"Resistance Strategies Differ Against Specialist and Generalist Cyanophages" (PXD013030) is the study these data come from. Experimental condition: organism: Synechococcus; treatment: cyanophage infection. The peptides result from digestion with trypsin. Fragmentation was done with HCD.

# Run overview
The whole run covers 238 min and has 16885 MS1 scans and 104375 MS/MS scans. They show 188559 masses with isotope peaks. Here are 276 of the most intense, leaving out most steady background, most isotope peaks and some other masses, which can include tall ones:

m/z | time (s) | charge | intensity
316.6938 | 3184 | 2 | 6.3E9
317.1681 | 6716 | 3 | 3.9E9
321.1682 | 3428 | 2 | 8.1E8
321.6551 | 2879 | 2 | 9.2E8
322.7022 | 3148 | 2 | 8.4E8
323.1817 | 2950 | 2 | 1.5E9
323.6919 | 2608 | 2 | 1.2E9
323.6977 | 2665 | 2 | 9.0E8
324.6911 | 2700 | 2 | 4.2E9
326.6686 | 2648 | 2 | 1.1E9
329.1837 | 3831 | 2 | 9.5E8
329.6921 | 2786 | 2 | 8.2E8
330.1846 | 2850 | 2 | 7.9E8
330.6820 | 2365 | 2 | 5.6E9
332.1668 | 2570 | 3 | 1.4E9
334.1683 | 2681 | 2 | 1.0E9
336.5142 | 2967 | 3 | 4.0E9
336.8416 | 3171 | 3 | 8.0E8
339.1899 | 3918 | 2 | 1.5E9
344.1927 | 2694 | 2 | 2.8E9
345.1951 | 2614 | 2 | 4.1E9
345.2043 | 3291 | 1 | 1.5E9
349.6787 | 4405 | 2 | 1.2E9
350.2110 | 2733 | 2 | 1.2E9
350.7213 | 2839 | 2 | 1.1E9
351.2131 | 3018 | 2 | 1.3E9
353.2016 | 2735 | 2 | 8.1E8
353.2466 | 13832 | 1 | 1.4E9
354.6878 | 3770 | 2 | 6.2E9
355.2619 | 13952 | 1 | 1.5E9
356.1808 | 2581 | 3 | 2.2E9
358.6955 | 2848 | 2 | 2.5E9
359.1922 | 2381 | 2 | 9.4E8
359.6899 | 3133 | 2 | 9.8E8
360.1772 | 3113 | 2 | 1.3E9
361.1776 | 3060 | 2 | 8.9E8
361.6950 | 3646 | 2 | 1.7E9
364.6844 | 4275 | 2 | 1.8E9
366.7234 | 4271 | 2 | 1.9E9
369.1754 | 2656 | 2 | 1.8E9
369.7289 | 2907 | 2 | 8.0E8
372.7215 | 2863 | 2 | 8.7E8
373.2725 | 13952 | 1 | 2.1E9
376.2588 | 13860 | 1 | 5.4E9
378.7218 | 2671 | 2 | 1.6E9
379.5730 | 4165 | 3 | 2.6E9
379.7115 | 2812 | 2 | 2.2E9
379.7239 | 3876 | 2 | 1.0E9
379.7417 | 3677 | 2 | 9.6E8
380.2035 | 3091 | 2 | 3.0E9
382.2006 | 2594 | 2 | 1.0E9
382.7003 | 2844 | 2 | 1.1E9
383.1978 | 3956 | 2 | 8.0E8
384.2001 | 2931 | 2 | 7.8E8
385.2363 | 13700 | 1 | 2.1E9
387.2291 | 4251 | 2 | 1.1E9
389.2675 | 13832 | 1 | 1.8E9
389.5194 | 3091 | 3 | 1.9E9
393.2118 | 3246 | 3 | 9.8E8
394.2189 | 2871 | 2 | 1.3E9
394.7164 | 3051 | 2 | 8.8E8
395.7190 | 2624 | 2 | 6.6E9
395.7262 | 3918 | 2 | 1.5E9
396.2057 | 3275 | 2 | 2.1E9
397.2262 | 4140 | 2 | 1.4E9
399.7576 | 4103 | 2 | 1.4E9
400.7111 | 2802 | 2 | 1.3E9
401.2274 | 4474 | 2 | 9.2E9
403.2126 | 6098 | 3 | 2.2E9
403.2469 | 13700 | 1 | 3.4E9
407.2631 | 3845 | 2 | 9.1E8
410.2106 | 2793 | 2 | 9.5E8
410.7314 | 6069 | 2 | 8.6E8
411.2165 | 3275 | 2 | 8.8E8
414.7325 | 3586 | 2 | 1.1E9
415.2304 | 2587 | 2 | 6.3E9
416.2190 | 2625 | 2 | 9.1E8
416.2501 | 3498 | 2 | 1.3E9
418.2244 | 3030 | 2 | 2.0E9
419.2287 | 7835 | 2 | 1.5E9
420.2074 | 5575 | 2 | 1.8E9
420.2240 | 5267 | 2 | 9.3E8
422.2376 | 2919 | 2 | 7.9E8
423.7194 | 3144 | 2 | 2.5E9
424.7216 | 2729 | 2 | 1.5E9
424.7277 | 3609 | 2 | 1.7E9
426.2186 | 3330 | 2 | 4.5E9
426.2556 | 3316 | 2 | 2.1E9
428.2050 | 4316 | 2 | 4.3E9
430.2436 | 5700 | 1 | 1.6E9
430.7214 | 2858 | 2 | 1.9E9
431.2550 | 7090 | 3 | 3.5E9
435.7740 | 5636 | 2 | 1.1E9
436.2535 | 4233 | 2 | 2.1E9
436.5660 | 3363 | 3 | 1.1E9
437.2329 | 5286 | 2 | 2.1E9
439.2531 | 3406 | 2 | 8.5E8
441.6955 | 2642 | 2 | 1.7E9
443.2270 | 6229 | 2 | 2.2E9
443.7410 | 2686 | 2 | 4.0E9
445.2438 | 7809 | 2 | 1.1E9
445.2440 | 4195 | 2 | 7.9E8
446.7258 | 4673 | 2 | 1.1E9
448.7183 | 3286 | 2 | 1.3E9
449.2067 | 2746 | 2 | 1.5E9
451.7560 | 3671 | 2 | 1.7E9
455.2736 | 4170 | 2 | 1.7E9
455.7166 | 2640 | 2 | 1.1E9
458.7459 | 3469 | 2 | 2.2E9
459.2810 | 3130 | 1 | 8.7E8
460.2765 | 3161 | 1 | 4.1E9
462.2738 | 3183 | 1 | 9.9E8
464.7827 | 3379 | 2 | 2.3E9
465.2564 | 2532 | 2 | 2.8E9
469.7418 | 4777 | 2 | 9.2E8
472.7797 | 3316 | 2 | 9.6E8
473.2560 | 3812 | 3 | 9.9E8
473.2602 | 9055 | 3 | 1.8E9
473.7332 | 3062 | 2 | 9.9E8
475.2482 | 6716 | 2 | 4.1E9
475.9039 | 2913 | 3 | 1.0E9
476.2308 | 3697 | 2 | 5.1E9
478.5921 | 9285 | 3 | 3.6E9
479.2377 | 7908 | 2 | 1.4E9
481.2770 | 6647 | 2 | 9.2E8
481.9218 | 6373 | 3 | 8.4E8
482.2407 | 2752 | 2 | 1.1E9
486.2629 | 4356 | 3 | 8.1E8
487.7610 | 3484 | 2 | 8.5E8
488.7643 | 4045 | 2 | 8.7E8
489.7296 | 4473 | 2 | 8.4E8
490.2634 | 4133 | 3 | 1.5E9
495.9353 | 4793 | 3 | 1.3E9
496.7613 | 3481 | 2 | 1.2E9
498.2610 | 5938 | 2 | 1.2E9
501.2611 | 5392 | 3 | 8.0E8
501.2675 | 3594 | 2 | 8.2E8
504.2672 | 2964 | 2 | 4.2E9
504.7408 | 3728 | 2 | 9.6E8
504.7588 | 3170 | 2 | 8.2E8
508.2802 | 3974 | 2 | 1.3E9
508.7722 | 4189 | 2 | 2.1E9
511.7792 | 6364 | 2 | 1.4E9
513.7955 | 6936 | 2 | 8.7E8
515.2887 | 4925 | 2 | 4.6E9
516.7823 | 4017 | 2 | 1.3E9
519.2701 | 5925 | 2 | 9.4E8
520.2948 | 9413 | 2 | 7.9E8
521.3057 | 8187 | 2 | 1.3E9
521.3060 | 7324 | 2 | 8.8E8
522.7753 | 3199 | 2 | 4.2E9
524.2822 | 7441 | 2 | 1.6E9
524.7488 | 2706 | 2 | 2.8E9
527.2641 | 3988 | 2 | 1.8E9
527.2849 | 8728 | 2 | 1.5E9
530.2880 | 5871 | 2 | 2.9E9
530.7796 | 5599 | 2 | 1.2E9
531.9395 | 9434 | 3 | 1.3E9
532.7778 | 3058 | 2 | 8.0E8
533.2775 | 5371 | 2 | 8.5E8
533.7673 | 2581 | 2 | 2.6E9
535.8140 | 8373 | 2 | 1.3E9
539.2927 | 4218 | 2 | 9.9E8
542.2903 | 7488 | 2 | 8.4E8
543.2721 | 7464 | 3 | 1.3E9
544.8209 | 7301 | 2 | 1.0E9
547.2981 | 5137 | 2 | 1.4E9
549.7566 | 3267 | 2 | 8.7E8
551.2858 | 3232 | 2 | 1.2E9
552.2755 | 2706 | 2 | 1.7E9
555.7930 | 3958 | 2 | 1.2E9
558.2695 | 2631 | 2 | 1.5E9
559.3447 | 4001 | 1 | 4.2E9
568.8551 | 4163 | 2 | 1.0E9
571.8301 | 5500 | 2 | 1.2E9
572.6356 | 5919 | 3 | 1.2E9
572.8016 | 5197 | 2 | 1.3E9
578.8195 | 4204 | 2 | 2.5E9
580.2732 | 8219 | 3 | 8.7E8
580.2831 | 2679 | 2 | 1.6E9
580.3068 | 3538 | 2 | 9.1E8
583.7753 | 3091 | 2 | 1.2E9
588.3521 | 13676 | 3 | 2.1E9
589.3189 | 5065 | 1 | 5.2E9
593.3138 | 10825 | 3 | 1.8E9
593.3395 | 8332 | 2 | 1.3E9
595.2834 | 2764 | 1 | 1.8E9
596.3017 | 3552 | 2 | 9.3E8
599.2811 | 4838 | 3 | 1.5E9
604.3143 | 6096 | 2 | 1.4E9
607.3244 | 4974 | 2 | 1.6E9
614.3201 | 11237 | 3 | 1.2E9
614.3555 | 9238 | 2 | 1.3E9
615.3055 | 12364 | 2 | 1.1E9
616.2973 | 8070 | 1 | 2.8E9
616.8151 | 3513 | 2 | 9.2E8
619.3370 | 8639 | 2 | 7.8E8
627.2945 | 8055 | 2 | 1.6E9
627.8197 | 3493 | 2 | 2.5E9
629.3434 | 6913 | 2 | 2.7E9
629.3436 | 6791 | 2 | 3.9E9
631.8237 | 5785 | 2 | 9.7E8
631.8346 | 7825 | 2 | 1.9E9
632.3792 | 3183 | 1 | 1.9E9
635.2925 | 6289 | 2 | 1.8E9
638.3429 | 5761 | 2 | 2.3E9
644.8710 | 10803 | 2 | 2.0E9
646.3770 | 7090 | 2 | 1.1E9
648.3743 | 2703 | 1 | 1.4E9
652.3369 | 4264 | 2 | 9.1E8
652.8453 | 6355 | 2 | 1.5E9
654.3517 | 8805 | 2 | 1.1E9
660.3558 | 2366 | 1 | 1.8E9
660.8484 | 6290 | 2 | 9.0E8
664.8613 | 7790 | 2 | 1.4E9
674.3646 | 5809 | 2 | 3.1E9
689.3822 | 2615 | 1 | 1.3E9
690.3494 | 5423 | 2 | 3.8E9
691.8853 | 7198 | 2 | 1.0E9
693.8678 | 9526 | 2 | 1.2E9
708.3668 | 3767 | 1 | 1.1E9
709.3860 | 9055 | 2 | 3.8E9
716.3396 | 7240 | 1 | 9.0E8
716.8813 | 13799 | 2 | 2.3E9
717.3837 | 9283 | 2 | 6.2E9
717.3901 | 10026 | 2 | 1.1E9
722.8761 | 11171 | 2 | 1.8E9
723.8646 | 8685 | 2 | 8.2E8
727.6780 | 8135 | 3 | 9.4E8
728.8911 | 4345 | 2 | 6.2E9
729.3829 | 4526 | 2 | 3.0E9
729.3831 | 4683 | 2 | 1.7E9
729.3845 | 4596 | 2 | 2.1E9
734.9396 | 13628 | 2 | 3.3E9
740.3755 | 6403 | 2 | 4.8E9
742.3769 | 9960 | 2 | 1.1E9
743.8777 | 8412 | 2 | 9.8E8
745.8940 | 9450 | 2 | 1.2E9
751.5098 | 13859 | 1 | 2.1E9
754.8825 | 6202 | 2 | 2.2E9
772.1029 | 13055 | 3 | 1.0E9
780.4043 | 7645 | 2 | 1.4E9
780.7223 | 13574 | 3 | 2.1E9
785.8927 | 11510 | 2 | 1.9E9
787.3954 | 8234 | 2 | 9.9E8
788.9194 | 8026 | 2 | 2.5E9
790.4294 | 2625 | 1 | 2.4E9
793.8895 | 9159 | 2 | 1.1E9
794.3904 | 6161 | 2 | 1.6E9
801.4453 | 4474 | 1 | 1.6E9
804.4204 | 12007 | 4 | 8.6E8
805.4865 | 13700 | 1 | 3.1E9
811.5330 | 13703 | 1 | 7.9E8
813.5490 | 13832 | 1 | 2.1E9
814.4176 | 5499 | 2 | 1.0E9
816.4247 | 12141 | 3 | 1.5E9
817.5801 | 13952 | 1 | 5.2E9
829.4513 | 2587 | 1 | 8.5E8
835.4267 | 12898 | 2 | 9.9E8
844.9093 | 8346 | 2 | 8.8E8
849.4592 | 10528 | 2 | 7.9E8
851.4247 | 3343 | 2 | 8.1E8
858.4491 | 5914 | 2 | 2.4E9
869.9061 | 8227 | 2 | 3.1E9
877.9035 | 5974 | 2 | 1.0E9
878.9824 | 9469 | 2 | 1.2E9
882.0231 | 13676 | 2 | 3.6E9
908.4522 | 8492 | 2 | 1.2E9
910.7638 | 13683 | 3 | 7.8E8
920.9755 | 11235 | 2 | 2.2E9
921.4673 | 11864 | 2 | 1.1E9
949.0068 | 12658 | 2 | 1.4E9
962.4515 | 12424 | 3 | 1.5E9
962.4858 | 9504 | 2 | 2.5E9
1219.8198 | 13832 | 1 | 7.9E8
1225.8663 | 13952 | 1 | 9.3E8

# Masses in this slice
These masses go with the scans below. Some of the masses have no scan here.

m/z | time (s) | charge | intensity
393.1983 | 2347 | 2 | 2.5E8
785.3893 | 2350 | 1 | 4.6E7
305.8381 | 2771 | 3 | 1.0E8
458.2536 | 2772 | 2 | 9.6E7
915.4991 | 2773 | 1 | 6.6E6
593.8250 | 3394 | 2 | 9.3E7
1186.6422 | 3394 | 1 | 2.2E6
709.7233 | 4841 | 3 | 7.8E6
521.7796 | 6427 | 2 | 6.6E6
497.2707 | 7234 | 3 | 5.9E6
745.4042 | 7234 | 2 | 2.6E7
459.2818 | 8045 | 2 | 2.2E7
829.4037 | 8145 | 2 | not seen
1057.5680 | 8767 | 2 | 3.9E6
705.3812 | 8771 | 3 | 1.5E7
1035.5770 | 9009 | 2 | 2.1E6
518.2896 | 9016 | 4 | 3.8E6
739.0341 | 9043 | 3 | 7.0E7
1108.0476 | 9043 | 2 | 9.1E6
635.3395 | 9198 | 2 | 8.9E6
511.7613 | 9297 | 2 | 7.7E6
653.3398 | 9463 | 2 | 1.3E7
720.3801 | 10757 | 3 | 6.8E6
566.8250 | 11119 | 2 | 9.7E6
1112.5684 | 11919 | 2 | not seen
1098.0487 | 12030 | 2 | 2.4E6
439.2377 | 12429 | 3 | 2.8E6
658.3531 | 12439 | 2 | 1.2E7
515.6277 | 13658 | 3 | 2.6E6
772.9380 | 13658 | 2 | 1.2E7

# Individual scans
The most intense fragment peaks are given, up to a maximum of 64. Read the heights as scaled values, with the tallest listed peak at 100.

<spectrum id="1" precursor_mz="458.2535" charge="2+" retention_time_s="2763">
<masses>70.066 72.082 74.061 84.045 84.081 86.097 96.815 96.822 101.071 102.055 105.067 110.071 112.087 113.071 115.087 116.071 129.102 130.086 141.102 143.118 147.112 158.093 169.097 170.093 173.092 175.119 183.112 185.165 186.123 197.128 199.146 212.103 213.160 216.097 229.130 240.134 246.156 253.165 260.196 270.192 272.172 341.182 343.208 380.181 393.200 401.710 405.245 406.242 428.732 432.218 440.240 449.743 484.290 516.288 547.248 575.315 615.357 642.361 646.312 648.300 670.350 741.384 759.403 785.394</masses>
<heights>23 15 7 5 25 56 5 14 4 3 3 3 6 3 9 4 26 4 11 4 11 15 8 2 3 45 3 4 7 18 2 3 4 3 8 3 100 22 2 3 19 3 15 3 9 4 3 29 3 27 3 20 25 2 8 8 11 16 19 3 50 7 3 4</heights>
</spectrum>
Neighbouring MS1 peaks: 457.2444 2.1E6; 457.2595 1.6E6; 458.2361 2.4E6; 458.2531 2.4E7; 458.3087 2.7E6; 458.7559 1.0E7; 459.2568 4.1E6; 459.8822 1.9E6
Peak assignments: 175.12 (y1), 246.16 (y2), 432.22 (y4), 547.25 (y5), 646.31 (y6), 401.71 (y7++), 270.19 (b2), 484.29 (b4), 670.35 (b6), 741.38 (b7), 158.09 (y1-NH3), 229.13 (y2-NH3), 785.39 (y7-NH3), 393.20 (y7-NH3++), 253.17 (b2-NH3), 449.74 (prec-NH3++), 72.08 (Imm-V), 84.05 (Imm-E-H2O), 86.10 (Imm-L/I), 102.06 (Imm-E), 112.09 (Imm-R-NH3)
Match: IRVDGEAR (confidence 99%)

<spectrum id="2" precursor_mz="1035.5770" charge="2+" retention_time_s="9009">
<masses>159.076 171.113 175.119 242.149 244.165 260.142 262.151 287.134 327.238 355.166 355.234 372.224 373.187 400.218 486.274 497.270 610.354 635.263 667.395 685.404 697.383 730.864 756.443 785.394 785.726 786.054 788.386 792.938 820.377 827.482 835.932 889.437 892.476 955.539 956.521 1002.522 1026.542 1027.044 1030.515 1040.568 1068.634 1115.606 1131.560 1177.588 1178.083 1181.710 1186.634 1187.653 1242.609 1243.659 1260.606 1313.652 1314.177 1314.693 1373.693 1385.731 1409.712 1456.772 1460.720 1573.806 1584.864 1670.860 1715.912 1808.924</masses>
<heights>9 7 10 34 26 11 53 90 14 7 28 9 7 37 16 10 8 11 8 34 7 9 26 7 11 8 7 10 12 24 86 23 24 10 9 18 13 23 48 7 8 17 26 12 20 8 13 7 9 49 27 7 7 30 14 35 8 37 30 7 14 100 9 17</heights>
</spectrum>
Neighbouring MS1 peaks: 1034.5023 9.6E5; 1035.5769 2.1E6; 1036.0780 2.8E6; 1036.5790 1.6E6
Peak assignments: 244.17 (y2), 372.22 (y3), 788.39 (y7), 889.44 (y8), 1002.52 (y9), 1115.61 (y10), 1186.63 (y11), 1243.66 (y12), 1314.69 (y13), 1385.73 (y14), 1456.77 (y15), 1584.86 (y16), 792.94 (y16++), 1715.91 (y17), 171.11 (b2), 242.15 (b3), 355.23 (b4), 486.27 (b5), 685.40 (b7), 756.44 (b8), 827.48 (b9), 955.54 (b11), 1181.71 (b13), 667.40 (b7-H2O), 327.24 (a4)
Match: AVAIMKAAAGALITNTNSQPK (confidence 99%)

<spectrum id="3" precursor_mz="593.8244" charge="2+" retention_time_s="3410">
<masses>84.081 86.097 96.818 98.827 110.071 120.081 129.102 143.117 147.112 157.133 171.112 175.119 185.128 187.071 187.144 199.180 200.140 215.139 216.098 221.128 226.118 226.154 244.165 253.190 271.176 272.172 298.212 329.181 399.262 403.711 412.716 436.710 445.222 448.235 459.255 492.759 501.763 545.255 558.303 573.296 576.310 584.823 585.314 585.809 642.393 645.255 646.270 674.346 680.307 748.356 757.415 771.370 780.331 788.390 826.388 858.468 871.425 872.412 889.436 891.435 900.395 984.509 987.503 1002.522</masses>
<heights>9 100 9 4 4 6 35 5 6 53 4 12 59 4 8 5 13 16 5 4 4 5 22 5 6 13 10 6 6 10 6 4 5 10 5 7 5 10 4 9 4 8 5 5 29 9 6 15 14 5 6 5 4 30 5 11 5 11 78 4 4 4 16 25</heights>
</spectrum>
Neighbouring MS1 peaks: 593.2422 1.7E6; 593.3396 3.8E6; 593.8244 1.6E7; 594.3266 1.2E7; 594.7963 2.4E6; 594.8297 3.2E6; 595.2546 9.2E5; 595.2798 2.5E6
Peak assignments: 175.12 (y1), 642.39 (y6), 757.42 (y7), 858.47 (y8), 987.50 (y9), 558.30 (y10++), 200.14 (b2), 329.18 (b3), 545.26 (b5), 584.82 (prec-H2O++), 585.31 (prec-NH3++), 84.08 (Imm-K-NH3), 86.10 (Imm-L/I)
Match: AKETDPVLSAR (confidence 99%)

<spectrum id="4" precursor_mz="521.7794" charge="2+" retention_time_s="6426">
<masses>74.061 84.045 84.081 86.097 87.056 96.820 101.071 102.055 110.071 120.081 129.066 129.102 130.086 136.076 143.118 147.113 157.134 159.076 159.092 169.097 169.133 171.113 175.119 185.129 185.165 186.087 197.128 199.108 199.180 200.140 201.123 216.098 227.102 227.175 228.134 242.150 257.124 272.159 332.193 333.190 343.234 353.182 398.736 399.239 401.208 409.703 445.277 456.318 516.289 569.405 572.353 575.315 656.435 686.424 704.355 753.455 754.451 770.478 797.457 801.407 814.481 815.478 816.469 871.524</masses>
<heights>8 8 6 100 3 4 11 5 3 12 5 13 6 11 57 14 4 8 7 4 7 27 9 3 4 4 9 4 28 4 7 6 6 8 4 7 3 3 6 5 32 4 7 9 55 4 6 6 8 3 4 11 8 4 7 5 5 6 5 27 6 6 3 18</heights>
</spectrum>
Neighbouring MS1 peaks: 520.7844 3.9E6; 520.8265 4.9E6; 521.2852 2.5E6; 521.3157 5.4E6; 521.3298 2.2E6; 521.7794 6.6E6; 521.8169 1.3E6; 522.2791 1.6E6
Peak assignments: 175.12 (y1), 333.19 (y3), 575.32 (y5), 704.36 (y6), 801.41 (y7), 401.21 (y7++), 129.07 (b2), 242.15 (b3), 101.07 (a2), 272.16 (int(LTG)), 74.06 (Imm-T), 84.05 (Imm-E-H2O), 86.10 (Imm-L/I), 102.06 (Imm-E)
Match: AGLPEELTGR (confidence 80%)

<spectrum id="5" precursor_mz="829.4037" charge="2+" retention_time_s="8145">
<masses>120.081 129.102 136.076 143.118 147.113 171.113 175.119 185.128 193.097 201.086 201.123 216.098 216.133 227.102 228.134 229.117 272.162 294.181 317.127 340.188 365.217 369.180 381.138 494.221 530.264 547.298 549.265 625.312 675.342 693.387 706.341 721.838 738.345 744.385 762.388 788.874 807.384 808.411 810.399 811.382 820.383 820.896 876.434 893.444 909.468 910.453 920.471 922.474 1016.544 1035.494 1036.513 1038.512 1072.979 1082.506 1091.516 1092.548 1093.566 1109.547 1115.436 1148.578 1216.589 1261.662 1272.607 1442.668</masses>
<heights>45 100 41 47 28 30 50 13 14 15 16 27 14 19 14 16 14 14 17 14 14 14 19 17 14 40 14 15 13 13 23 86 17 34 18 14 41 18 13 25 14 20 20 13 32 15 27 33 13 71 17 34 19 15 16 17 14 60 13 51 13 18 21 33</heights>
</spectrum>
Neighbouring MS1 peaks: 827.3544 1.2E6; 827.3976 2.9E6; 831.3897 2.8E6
Peak assignments: 147.11 (y1), 294.18 (y2), 365.22 (y3), 693.39 (y6), 909.47 (y8), 1038.51 (y9), 1109.55 (y10), 1272.61 (y11), 171.11 (b2), 272.16 (b3), 549.27 (b5), 129.10 (y1-H2O), 369.18 (b4-NH3), 143.12 (a2), 820.90 (prec-NH3++), 120.08 (Imm-F), 136.08 (Imm-Y)
Match: AVTNYAESESLQAFK (confidence 99%)

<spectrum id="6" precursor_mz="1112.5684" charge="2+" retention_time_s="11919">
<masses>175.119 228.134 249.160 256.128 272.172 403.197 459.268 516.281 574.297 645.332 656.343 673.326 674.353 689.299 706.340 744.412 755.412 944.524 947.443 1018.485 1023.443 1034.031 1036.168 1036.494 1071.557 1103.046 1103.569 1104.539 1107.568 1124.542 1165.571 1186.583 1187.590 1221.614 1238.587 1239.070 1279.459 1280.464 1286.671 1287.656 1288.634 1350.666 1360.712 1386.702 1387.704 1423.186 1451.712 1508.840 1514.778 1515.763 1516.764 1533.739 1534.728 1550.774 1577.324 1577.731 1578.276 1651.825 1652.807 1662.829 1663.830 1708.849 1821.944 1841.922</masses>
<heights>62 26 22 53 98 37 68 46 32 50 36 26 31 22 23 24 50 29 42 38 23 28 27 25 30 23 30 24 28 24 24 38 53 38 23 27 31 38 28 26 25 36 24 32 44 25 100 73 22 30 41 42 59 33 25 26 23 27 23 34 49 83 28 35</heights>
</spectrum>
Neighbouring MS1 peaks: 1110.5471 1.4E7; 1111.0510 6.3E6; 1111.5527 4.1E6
Peak assignments: 175.12 (y1), 459.27 (y5), 574.30 (y6), 645.33 (y7), 744.41 (y8), 944.52 (y10), 1107.57 (y11), 1221.61 (y12), 1350.67 (y13), 1451.71 (y14), 1550.77 (y15), 1651.83 (y16), 1708.85 (y17), 1821.94 (y18), 256.13 (b2), 403.20 (b3), 516.28 (b4), 674.35 (b6), 1533.74 (y15-NH3), 656.34 (b6-H2O), 755.41 (b7-H2O), 228.13 (a2), 1103.57 (prec-H2O++)
Match: [Carbamidomethyl]-TPFLGTVTENYSLVADGGIGR (confidence 70%)

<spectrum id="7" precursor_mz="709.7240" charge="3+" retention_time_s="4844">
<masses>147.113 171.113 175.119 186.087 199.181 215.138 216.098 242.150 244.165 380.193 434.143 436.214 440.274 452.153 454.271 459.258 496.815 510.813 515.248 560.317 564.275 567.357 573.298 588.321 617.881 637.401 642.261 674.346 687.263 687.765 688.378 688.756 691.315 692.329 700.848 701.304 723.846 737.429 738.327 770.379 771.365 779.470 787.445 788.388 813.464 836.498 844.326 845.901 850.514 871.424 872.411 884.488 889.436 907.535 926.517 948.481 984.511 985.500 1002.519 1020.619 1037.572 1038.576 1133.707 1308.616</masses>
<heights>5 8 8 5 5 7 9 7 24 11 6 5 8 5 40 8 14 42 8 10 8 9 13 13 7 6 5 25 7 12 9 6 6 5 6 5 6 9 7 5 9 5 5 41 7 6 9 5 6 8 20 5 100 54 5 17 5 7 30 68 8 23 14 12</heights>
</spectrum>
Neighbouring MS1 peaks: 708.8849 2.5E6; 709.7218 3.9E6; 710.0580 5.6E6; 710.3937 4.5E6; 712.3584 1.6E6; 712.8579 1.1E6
Peak assignments: no assignments
Match: unknown

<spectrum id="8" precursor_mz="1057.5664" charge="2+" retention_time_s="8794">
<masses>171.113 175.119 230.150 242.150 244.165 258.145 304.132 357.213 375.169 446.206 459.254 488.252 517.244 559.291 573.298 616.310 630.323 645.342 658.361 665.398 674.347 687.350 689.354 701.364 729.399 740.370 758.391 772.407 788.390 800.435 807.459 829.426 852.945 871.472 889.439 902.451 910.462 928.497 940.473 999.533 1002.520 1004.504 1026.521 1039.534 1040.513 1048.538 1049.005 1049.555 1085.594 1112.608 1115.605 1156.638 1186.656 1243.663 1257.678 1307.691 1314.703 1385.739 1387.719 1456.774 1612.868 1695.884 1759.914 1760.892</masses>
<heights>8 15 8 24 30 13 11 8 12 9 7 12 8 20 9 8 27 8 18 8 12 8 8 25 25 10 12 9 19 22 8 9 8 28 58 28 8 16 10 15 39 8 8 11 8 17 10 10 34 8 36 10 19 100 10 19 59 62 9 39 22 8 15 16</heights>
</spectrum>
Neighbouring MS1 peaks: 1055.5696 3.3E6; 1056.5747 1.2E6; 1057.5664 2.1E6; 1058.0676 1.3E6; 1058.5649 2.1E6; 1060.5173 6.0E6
Relative to scan 2, this peptide measures about 43.98 Da heavier. The peaks in common include that scan's y7, y8, y9, y10, y12, y13, y14 and y15. Moved by the same mass: that scan's b7 to 729.40, b8 to 800.44, b9 to 871.47, b11 to 999.53, y17 to 1759.91.
Peak assignments: 244.17 (y2), 459.25 (y4), 573.30 (y5), 674.35 (y6), 788.39 (y7), 889.44 (y8), 1002.52 (y9), 1115.61 (y10), 1243.66 (y12), 1314.70 (y13), 1385.74 (y14), 1456.77 (y15), 1612.87 (y16), 1759.91 (y17), 171.11 (b2), 242.15 (b3), 658.36 (b6), 729.40 (b7), 800.44 (b8), 871.47 (b9), 928.50 (b10), 999.53 (b11), 1112.61 (b12), 665.40 (b7-CH4SO), 304.13 (int(M[Oxidation]K[Formyl])), 375.17 (int(M[Oxidation]K[Formyl]A)), 446.21 (int(M[Oxidation]K[Formyl]AA)), 488.25 (int(AIM[Oxidation]K[Formyl]))
Match: AVAIM[Oxidation]K[Formyl]AAAGALITNTNSQPK (confidence 90%)

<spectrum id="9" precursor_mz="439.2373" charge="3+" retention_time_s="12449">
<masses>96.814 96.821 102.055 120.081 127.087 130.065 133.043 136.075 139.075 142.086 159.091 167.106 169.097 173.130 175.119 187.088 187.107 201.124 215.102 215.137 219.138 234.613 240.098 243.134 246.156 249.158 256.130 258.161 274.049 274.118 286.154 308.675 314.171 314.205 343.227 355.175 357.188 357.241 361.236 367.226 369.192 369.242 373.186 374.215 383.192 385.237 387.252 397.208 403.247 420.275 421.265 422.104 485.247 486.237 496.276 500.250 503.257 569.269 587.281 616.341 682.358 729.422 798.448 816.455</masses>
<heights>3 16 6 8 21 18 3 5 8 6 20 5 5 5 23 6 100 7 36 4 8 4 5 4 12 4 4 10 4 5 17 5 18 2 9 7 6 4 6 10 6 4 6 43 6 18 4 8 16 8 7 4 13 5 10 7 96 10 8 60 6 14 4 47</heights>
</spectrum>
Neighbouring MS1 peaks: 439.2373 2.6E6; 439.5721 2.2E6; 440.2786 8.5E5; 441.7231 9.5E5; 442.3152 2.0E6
Peak assignments: 175.12 (y1), 246.16 (y2), 374.22 (y3), 503.26 (y4), 616.34 (y5), 308.68 (y5++), 729.42 (y6), 816.46 (y7), 215.10 (b2), 314.17 (b3), 500.25 (b4), 587.28 (b5), 357.19 (y3-NH3), 485.25 (y4-H2O), 798.45 (y7-H2O), 569.27 (b5-H2O), 682.36 (b6-H2O), 187.11 (a2), 173.13 (int(SL-CO)), 201.12 (int(SL)), 215.14 (int(LE-CO)), 243.13 (int(LE)), 258.16 (int(VW-CO)), 274.12 (int(WS)), 286.15 (int(VW)), 314.21 (int(SLL)), 355.18 (int(VWS-H2O)), 373.19 (int(VWS)), 102.06 (Imm-E), 159.09 (Imm-W)
Match: DVVWSLLEQAR (confidence 99%)

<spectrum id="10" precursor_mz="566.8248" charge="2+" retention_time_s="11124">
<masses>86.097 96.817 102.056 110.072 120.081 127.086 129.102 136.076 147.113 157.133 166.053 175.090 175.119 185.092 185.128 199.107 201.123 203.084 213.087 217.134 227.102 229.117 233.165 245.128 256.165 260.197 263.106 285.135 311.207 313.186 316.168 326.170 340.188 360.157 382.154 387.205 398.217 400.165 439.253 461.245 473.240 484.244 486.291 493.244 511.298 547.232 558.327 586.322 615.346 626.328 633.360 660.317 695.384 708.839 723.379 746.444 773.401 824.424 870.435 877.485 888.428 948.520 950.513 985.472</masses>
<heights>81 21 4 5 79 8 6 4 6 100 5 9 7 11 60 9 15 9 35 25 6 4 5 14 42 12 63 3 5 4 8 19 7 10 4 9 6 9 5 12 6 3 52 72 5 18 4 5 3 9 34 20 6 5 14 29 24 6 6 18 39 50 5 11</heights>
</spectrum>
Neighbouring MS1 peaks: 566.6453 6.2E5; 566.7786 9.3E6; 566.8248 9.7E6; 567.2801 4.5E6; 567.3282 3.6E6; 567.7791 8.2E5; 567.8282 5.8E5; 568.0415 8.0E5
Peak assignments: 147.11 (y1), 260.20 (y2), 486.29 (y4), 633.36 (y5), 746.44 (y6), 877.49 (y7), 948.52 (y8), 185.13 (b2), 256.17 (b3), 387.21 (b4), 129.10 (y1-H2O), 615.35 (y5-H2O), 157.13 (a2), 175.09 (int(AM-CO)), 199.11 (int(PE-CO)), 203.08 (int(AM)), 217.13 (int(FP-CO)), 227.10 (int(PE)), 245.13 (int(FP)), 316.17 (int(IAM)), 340.19 (int(PEL)), 86.10 (Imm-L/I), 102.06 (Imm-E), 120.08 (Imm-F)
Match: AIAMIFPELK (confidence 99%)

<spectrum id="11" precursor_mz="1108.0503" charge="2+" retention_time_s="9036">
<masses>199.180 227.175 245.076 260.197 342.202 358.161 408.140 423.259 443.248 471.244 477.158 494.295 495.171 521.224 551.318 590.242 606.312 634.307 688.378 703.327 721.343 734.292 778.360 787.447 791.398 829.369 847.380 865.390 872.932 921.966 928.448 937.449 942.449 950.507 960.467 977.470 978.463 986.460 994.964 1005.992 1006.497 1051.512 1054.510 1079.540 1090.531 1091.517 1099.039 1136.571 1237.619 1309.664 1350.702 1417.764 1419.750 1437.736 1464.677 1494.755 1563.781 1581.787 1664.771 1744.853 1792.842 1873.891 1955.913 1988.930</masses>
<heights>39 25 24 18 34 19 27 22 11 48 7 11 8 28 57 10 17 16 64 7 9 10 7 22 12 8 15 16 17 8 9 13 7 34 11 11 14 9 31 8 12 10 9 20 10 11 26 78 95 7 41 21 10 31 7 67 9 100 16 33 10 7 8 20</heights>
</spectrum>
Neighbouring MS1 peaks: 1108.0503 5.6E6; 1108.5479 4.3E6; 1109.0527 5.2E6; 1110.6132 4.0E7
Peak assignments: 260.20 (y2), 423.26 (y3), 494.30 (y4), 551.32 (y5), 688.38 (y6), 787.45 (y7), 950.51 (y8), 1136.57 (y10), 1237.62 (y11), 1350.70 (y12), 1437.74 (y13), 1494.76 (y14), 1581.79 (y15), 791.40 (y15++), 1744.85 (y16), 872.93 (y16++), 1873.89 (y17), 937.45 (y17++), 1988.93 (y18), 994.96 (y18++), 1051.51 (y19++), 227.18 (b2), 342.20 (b3), 471.24 (b4), 634.31 (b5), 721.34 (b6), 778.36 (b7), 865.39 (b8), 1664.77 (b15), 1792.84 (b17), 1955.91 (b18), 1563.78 (y15-H2O), 928.45 (y17-H2O++), 703.33 (b6-H2O), 847.38 (b8-H2O), 960.47 (b9-H2O), 199.18 (a2), 443.25 (a4), 606.31 (a5), 1099.04 (prec-H2O++), 245.08 (int(DE)), 358.16 (int(IDE)), 408.14 (int(DEY)), 495.17 (int(DEYS)), 521.22 (int(IDEY))
Match: IIDEYSGSLTGEYVHGAYLK (confidence 99%)

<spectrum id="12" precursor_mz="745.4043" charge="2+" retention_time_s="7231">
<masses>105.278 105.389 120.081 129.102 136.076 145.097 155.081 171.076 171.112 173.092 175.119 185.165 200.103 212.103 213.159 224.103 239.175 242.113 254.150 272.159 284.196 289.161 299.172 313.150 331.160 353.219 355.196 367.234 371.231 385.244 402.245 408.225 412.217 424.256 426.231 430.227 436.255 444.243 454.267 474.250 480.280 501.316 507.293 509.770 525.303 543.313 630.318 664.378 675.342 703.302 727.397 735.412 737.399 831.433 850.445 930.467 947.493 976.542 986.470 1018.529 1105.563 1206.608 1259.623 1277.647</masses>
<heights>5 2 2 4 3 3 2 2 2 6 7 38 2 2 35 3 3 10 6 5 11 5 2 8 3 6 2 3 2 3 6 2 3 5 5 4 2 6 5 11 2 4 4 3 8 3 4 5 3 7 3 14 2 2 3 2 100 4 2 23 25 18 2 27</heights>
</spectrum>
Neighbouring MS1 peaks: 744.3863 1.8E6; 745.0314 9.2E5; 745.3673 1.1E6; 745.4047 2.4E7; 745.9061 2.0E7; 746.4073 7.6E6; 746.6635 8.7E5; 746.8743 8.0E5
Peak assignments: 175.12 (y1), 289.16 (y2), 402.25 (y3), 501.32 (y4), 664.38 (y5), 735.41 (y6), 850.45 (y7), 947.49 (y8), 474.25 (y8++), 1018.53 (y9), 509.77 (y9++), 1105.56 (y10), 1206.61 (y11), 1277.65 (y12), 213.16 (b2), 284.20 (b3), 385.24 (b4), 543.31 (b6), 930.47 (y8-NH3), 630.32 (y12-H2O++), 367.23 (b4-H2O), 454.27 (b5-H2O), 525.30 (b6-H2O), 185.17 (a2), 145.10 (int(AT-CO)), 155.08 (int(AT-H2O)), 171.11 (int(VA)), 173.09 (int(AT)), 254.15 (int(VAT-H2O)), 272.16 (int(VAT)), 331.16 (int(ATSA)), 136.08 (Imm-Y)
Match: LVATSAPDAYVINR (confidence 99%)

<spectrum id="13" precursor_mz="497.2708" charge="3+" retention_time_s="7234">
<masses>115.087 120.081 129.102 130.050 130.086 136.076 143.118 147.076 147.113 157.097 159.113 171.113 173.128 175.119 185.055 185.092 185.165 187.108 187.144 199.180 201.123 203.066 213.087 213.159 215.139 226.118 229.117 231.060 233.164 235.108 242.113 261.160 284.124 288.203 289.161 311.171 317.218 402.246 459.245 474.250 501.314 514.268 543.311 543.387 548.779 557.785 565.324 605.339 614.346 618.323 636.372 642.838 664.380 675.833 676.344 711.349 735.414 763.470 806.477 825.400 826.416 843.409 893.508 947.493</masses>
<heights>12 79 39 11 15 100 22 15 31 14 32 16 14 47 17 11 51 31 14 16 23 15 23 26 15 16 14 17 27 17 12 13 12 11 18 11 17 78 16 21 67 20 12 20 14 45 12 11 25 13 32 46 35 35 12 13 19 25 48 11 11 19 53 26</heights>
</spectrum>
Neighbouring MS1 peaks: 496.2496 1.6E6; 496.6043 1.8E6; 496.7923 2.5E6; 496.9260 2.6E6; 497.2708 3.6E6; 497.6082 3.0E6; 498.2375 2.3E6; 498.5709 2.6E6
Same neutral mass as scan 12, in a different charge state and at about the same time. Shared peaks include scan 12's y1, y2, y3, y4, y5, y6, y8 and y8++.
Peak assignments: 175.12 (y1), 289.16 (y2), 402.25 (y3), 501.31 (y4), 664.38 (y5), 735.41 (y6), 947.49 (y8), 474.25 (y8++), 213.16 (b2), 543.31 (b6), 185.17 (a2), 284.12 (int(APD)), 136.08 (Imm-Y)
Match: LVATSAPDAYVINR (confidence 99%)
Apparently also in the isolation window: VSGLTAFVAK, 2+, precursor 496.79. Ions: 147.11 (y1), 187.11 (b2), 317.22 (y3), 636.37 (y6), 806.48 (y8), 893.51 (y9)

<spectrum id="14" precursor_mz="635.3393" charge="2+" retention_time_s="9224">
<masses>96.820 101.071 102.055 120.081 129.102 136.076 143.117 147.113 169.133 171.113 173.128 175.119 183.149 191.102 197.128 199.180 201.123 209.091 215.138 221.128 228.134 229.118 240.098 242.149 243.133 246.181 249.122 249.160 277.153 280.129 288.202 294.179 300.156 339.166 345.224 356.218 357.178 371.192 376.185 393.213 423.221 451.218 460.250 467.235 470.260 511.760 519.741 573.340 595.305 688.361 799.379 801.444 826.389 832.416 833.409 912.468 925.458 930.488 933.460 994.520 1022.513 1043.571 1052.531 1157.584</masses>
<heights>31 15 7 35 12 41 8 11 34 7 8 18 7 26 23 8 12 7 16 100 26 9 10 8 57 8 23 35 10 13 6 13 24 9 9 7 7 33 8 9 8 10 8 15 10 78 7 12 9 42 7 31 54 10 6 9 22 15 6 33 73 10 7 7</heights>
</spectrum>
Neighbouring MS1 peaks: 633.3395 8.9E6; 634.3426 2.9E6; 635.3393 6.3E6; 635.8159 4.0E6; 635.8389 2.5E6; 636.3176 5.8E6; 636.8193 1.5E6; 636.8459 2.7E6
Peak assignments: 175.12 (y1), 345.22 (y3), 460.25 (y4), 573.34 (y5), 688.36 (y6), 801.44 (y7), 930.49 (y8), 1043.57 (y9), 925.46 (b8), 912.47 (y8-H2O), 209.09 (b2-H2O), 451.22 (b4-H2O), 102.06 (a1)
Match: EPLEIDLDVAR (confidence 99%)

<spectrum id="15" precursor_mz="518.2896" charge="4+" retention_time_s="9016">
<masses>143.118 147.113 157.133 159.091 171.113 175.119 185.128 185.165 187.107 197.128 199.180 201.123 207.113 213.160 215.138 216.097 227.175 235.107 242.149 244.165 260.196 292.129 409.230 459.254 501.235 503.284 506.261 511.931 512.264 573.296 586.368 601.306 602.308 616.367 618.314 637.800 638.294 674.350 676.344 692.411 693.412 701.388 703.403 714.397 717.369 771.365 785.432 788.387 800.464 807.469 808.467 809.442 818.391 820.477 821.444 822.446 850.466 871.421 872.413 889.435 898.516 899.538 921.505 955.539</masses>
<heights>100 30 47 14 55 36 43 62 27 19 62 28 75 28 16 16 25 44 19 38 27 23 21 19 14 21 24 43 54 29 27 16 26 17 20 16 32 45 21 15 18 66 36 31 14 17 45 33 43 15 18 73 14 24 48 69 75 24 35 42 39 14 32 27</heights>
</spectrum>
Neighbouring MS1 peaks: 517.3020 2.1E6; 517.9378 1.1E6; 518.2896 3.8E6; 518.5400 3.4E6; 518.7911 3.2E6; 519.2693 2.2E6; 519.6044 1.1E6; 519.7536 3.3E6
Same neutral mass as scan 2, in a different charge state and at about the same time. Shared peaks include that scan's b2, b3, b11, y2, y7 and y8.
Peak assignments: 147.11 (y1), 244.17 (y2), 459.25 (y4), 573.30 (y5), 674.35 (y6), 788.39 (y7), 889.44 (y8), 171.11 (b2), 242.15 (b3), 955.54 (b11), 771.37 (y7-NH3), 871.42 (y8-H2O), 872.41 (y8-NH3), 143.12 (a2)
Match: AVAIMKAAAGALITNTNSQPK (confidence 99%)

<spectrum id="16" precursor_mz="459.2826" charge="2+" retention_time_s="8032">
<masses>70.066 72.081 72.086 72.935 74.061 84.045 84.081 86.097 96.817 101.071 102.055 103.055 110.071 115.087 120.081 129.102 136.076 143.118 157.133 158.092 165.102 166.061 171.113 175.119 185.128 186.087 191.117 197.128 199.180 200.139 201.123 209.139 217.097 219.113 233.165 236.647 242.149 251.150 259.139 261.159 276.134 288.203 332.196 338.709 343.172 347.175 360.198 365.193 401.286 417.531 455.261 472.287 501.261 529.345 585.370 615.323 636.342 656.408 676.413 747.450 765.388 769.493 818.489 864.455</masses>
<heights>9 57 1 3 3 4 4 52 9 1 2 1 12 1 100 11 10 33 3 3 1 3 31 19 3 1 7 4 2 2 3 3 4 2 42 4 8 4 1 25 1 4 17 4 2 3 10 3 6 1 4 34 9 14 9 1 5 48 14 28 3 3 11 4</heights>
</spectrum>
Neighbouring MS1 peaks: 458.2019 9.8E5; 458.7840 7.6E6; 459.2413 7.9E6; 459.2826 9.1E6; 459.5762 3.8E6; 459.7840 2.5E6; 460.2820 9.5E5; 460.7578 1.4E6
Peak assignments: 175.12 (y1), 288.20 (y2), 401.29 (y3), 529.35 (y4), 676.41 (y5), 338.71 (y5++), 747.45 (y6), 818.49 (y7), 171.11 (b2), 242.15 (b3), 158.09 (y1-NH3), 143.12 (a2), 191.12 (int(AF-CO)), 219.11 (int(AF)), 276.13 (int(FQ)), 72.08 (Imm-V), 84.05 (Imm-Q-NH3), 86.10 (Imm-L/I), 101.07 (Imm-Q), 120.08 (Imm-F)
Match: VAAFQLIR (confidence 99%)

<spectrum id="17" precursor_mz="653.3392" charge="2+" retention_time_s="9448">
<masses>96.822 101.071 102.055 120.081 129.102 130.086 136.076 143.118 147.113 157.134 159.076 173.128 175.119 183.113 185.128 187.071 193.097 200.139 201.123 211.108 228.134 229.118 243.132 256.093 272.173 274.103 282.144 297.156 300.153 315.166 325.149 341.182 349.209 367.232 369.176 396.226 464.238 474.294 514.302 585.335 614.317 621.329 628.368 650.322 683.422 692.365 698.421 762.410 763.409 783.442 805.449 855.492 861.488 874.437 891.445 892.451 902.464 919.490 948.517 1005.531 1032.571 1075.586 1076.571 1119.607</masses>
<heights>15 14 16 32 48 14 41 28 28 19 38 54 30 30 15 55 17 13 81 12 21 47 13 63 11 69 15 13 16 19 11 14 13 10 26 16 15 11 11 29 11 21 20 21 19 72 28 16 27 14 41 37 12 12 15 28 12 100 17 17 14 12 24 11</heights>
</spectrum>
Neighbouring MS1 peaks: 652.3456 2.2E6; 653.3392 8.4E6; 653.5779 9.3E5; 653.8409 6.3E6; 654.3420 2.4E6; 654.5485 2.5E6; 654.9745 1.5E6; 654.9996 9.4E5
Peak assignments: 147.11 (y1), 474.29 (y4), 621.33 (y5), 692.37 (y6), 805.45 (y7), 919.49 (y8), 1032.57 (y9), 1119.61 (y10), 187.07 (b2), 274.10 (b3), 614.32 (b6), 129.10 (y1-H2O), 130.09 (y1-NH3), 628.37 (y6-CH4SO), 855.49 (y8-CH4SO), 902.46 (y8-NH3), 256.09 (b3-H2O), 369.18 (b4-H2O), 159.08 (a2), 297.16 (int(SIN-H2O)), 315.17 (int(SIN))
Match: DASINLAM[Oxidation]DLVK (confidence 99%)

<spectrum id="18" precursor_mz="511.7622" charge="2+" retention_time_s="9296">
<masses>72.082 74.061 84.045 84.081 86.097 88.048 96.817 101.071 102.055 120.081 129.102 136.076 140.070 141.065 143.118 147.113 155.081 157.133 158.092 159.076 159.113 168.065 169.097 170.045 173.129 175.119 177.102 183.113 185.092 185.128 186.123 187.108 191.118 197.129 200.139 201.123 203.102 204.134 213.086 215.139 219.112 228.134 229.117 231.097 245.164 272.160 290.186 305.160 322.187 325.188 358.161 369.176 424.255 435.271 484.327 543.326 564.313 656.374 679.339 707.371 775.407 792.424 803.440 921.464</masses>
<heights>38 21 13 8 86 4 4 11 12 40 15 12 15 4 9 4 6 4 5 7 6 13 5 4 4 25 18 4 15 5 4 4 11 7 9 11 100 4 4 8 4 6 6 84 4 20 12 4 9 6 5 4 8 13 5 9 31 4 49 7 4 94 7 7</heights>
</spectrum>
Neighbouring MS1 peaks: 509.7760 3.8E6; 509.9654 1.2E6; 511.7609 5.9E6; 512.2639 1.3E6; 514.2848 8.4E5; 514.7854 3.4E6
Peak assignments: 175.12 (y1), 322.19 (y2), 435.27 (y3), 564.31 (y4), 679.34 (y5), 792.42 (y6), 921.46 (y7), 231.10 (b2), 158.09 (y1-NH3), 305.16 (y2-NH3), 213.09 (b2-H2O), 74.06 (a1), 203.10 (a2), 201.12 (int(LD-CO)), 229.12 (int(LD)), 358.16 (int(ELD)), 84.05 (Imm-E-H2O), 86.10 (Imm-L/I), 102.06 (Imm-E), 120.08 (Imm-F)
Match: TELDELFR (confidence 99%)

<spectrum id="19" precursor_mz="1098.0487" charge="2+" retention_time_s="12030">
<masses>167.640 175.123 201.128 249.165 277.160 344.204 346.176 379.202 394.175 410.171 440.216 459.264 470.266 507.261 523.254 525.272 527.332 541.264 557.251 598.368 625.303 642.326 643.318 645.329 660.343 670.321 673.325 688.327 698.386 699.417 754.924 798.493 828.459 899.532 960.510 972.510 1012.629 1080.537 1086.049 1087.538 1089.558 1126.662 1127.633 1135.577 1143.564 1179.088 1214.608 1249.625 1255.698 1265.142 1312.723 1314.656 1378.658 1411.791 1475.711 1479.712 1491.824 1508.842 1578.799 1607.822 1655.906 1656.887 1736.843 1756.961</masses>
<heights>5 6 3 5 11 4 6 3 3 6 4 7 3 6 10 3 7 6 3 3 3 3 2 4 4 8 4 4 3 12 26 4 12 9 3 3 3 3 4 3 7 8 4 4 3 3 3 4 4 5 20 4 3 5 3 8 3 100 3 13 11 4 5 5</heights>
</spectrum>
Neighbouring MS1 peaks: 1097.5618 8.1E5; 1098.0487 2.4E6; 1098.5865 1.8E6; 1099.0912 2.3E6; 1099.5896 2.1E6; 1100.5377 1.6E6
Peak assignments: 645.33 (y7), 972.51 (y10), 1135.58 (y11), 1249.63 (y12), 625.30 (y12++), 1378.66 (y13), 1479.71 (y14), 1578.80 (y15), 346.18 (b3), 459.26 (b4), 1736.84 (b16), 698.39 (b7-H2O), 1089.56 (prec-NH3++)
Match: TPFLGTVTENYS[Formyl]LVADGGIGR (confidence 35%)

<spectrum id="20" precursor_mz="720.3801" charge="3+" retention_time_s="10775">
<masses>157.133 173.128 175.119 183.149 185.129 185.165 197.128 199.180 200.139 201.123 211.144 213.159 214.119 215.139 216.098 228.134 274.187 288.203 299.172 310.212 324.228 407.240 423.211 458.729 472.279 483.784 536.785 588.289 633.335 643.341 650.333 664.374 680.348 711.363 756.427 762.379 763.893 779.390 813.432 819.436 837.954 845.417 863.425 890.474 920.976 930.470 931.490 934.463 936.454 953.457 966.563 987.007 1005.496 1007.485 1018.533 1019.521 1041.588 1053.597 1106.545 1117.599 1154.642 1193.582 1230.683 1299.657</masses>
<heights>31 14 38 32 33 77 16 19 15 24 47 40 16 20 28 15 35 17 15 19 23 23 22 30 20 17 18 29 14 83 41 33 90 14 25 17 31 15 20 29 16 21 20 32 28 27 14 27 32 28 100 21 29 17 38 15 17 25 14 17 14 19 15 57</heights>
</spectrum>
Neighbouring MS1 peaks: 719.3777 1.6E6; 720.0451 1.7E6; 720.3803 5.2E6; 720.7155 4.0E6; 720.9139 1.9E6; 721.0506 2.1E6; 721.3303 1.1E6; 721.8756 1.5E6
Peak assignments: 175.12 (y1), 288.20 (y2), 643.34 (y5), 756.43 (y6), 966.56 (y8), 483.78 (y8++), 1053.60 (y9), 1154.64 (y10), 762.38 (b6), 863.43 (b7), 934.46 (b8), 1005.50 (b9), 1106.55 (b10), 1193.58 (b11), 845.42 (b7-H2O), 423.21 (b7-H2O++), 458.73 (b8-H2O++), 588.29 (b11-H2O++), 324.23 (int(PLL))
Match: RLTDEFTAATSPLLPEEIR (confidence 98%)

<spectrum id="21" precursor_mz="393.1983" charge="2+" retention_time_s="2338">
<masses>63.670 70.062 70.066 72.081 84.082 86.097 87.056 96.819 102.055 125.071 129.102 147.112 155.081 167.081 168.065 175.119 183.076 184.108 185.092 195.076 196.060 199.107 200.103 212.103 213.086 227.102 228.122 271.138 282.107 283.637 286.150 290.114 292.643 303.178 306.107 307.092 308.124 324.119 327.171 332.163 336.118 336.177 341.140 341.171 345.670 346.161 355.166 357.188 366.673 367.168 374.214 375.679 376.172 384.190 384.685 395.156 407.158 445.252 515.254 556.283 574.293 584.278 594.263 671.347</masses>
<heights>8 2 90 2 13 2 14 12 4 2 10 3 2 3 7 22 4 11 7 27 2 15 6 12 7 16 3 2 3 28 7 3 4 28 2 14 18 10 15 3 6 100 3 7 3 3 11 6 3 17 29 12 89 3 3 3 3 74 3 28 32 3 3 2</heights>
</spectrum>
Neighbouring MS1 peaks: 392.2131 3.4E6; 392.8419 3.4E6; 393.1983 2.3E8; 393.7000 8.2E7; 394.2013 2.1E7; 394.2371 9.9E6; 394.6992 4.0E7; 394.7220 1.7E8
Peak assignments: 175.12 (y1), 303.18 (y2), 374.21 (y3), 445.25 (y4), 574.29 (y5), 671.35 (y6), 336.18 (y6++), 212.10 (b2), 286.15 (y2-NH3), 357.19 (y3-NH3), 556.28 (y5-H2O), 327.17 (y6-H2O++), 195.08 (b2-NH3), 324.12 (b3-NH3), 395.16 (b4-NH3), 87.06 (a1), 184.11 (a2), 384.19 (prec-H2O++), 384.69 (prec-NH3++), 199.11 (int(PE-CO)), 200.10 (int(AQ)), 227.10 (int(PE)), 271.14 (int(AAQ)), 70.07 (Imm-P), 102.06 (Imm-E)
Match: NPEAAQR (confidence 99%)

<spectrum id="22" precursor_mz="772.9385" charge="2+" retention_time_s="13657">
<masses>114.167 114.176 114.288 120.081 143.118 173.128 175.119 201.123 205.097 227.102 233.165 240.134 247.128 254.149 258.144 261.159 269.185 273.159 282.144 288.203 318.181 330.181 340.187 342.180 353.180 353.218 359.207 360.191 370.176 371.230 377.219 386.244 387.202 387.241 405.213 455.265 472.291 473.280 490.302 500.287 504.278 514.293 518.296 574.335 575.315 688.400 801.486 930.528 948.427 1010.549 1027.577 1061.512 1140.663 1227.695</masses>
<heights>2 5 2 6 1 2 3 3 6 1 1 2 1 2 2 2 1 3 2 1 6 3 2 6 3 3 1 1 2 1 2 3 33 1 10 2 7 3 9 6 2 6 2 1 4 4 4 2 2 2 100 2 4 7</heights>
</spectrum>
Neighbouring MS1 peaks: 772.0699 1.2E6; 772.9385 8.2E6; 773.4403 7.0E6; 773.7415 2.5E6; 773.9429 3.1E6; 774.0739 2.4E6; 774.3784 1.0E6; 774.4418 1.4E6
Peak assignments: 175.12 (y1), 504.28 (y4), 575.32 (y5), 688.40 (y6), 801.49 (y7), 930.53 (y8), 1027.58 (y9), 514.29 (y9++), 1140.66 (y10), 1227.70 (y11), 205.10 (b2), 318.18 (b3), 405.21 (b4), 518.30 (b5), 1010.55 (y9-NH3), 387.20 (b4-H2O), 500.29 (b5-H2O), 377.22 (a4), 490.30 (a5), 173.13 (int(LS-CO)), 201.12 (int(LS)), 227.10 (int(PE)), 240.13 (int(GLS-H2O)), 258.14 (int(GLS)), 340.19 (int(IPE)), 371.23 (int(GLSI)), 120.08 (Imm-F)
Match: FGLSIPELLATVER (confidence 99%)

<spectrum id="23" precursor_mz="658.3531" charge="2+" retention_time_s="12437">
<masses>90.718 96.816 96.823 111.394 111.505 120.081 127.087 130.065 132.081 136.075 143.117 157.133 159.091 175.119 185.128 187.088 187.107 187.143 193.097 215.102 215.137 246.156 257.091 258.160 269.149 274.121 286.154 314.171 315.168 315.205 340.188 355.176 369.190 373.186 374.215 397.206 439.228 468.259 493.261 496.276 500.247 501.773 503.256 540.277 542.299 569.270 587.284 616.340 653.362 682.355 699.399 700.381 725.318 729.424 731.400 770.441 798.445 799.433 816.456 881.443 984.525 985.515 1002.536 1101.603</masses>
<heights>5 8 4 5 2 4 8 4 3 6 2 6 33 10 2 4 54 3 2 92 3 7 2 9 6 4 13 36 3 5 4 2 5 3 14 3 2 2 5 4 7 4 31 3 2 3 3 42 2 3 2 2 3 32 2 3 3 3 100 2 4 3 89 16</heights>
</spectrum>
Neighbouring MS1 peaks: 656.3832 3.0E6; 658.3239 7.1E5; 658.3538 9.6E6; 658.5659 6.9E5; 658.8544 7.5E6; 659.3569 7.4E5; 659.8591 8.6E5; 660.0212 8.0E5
The same neutral mass as scan 9, in a different charge state and at about the same time. Recurring here: that scan's b5, y1, y2, y3, y4, y5, y6 and y7.
Peak assignments: 175.12 (y1), 246.16 (y2), 374.22 (y3), 503.26 (y4), 616.34 (y5), 729.42 (y6), 816.46 (y7), 1002.54 (y8), 501.77 (y8++), 1101.60 (y9), 215.10 (b2), 314.17 (b3), 500.25 (b4), 587.28 (b5), 798.45 (y7-H2O), 799.43 (y7-NH3), 984.53 (y8-H2O), 985.52 (y8-NH3), 493.26 (y8-NH3++), 542.30 (y9-H2O++), 569.27 (b5-H2O), 682.36 (b6-H2O), 187.11 (a2), 258.16 (int(VW-CO)), 286.15 (int(VW)), 355.18 (int(VWS-H2O)), 373.19 (int(VWS)), 159.09 (Imm-W)
Match: DVVWSLLEQAR (confidence 99%)

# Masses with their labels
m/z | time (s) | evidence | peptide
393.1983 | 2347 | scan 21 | NPEAAQR
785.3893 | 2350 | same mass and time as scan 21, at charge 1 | NPEAAQR
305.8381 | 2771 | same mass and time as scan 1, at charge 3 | IRVDGEAR
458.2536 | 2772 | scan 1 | IRVDGEAR
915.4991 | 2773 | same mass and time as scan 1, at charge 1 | IRVDGEAR
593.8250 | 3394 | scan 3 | AKETDPVLSAR
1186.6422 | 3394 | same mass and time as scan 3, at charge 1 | AKETDPVLSAR
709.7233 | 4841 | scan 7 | no label
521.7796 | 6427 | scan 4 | AGLPEELTGR (uncertain)
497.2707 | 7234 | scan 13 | LVATSAPDAYVINR
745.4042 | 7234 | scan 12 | LVATSAPDAYVINR
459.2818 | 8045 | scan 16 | VAAFQLIR
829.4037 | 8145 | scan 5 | AVTNYAESESLQAFK
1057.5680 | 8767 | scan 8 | AVAIM[Oxidation]K[Formyl]AAAGALITNTNSQPK
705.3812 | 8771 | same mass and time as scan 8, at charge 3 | AVAIM[Oxidation]K[Formyl]AAAGALITNTNSQPK
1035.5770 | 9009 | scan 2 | AVAIMKAAAGALITNTNSQPK
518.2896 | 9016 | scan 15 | AVAIMKAAAGALITNTNSQPK
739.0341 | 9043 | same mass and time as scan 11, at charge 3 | IIDEYSGSLTGEYVHGAYLK
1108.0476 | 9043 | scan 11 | IIDEYSGSLTGEYVHGAYLK
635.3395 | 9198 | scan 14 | EPLEIDLDVAR
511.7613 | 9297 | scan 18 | TELDELFR
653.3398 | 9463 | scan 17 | DASINLAM[Oxidation]DLVK
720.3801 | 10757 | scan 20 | RLTDEFTAATSPLLPEEIR
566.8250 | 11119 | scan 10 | AIAMIFPELK
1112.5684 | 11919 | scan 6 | [Carbamidomethyl]-TPFLGTVTENYSLVADGGIGR (uncertain)
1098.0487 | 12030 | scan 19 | TPFLGTVTENYS[Formyl]LVADGGIGR (only a guess)
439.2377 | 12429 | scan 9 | DVVWSLLEQAR
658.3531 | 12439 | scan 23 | DVVWSLLEQAR
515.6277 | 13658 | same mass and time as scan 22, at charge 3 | FGLSIPELLATVER
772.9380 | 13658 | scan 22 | FGLSIPELLATVER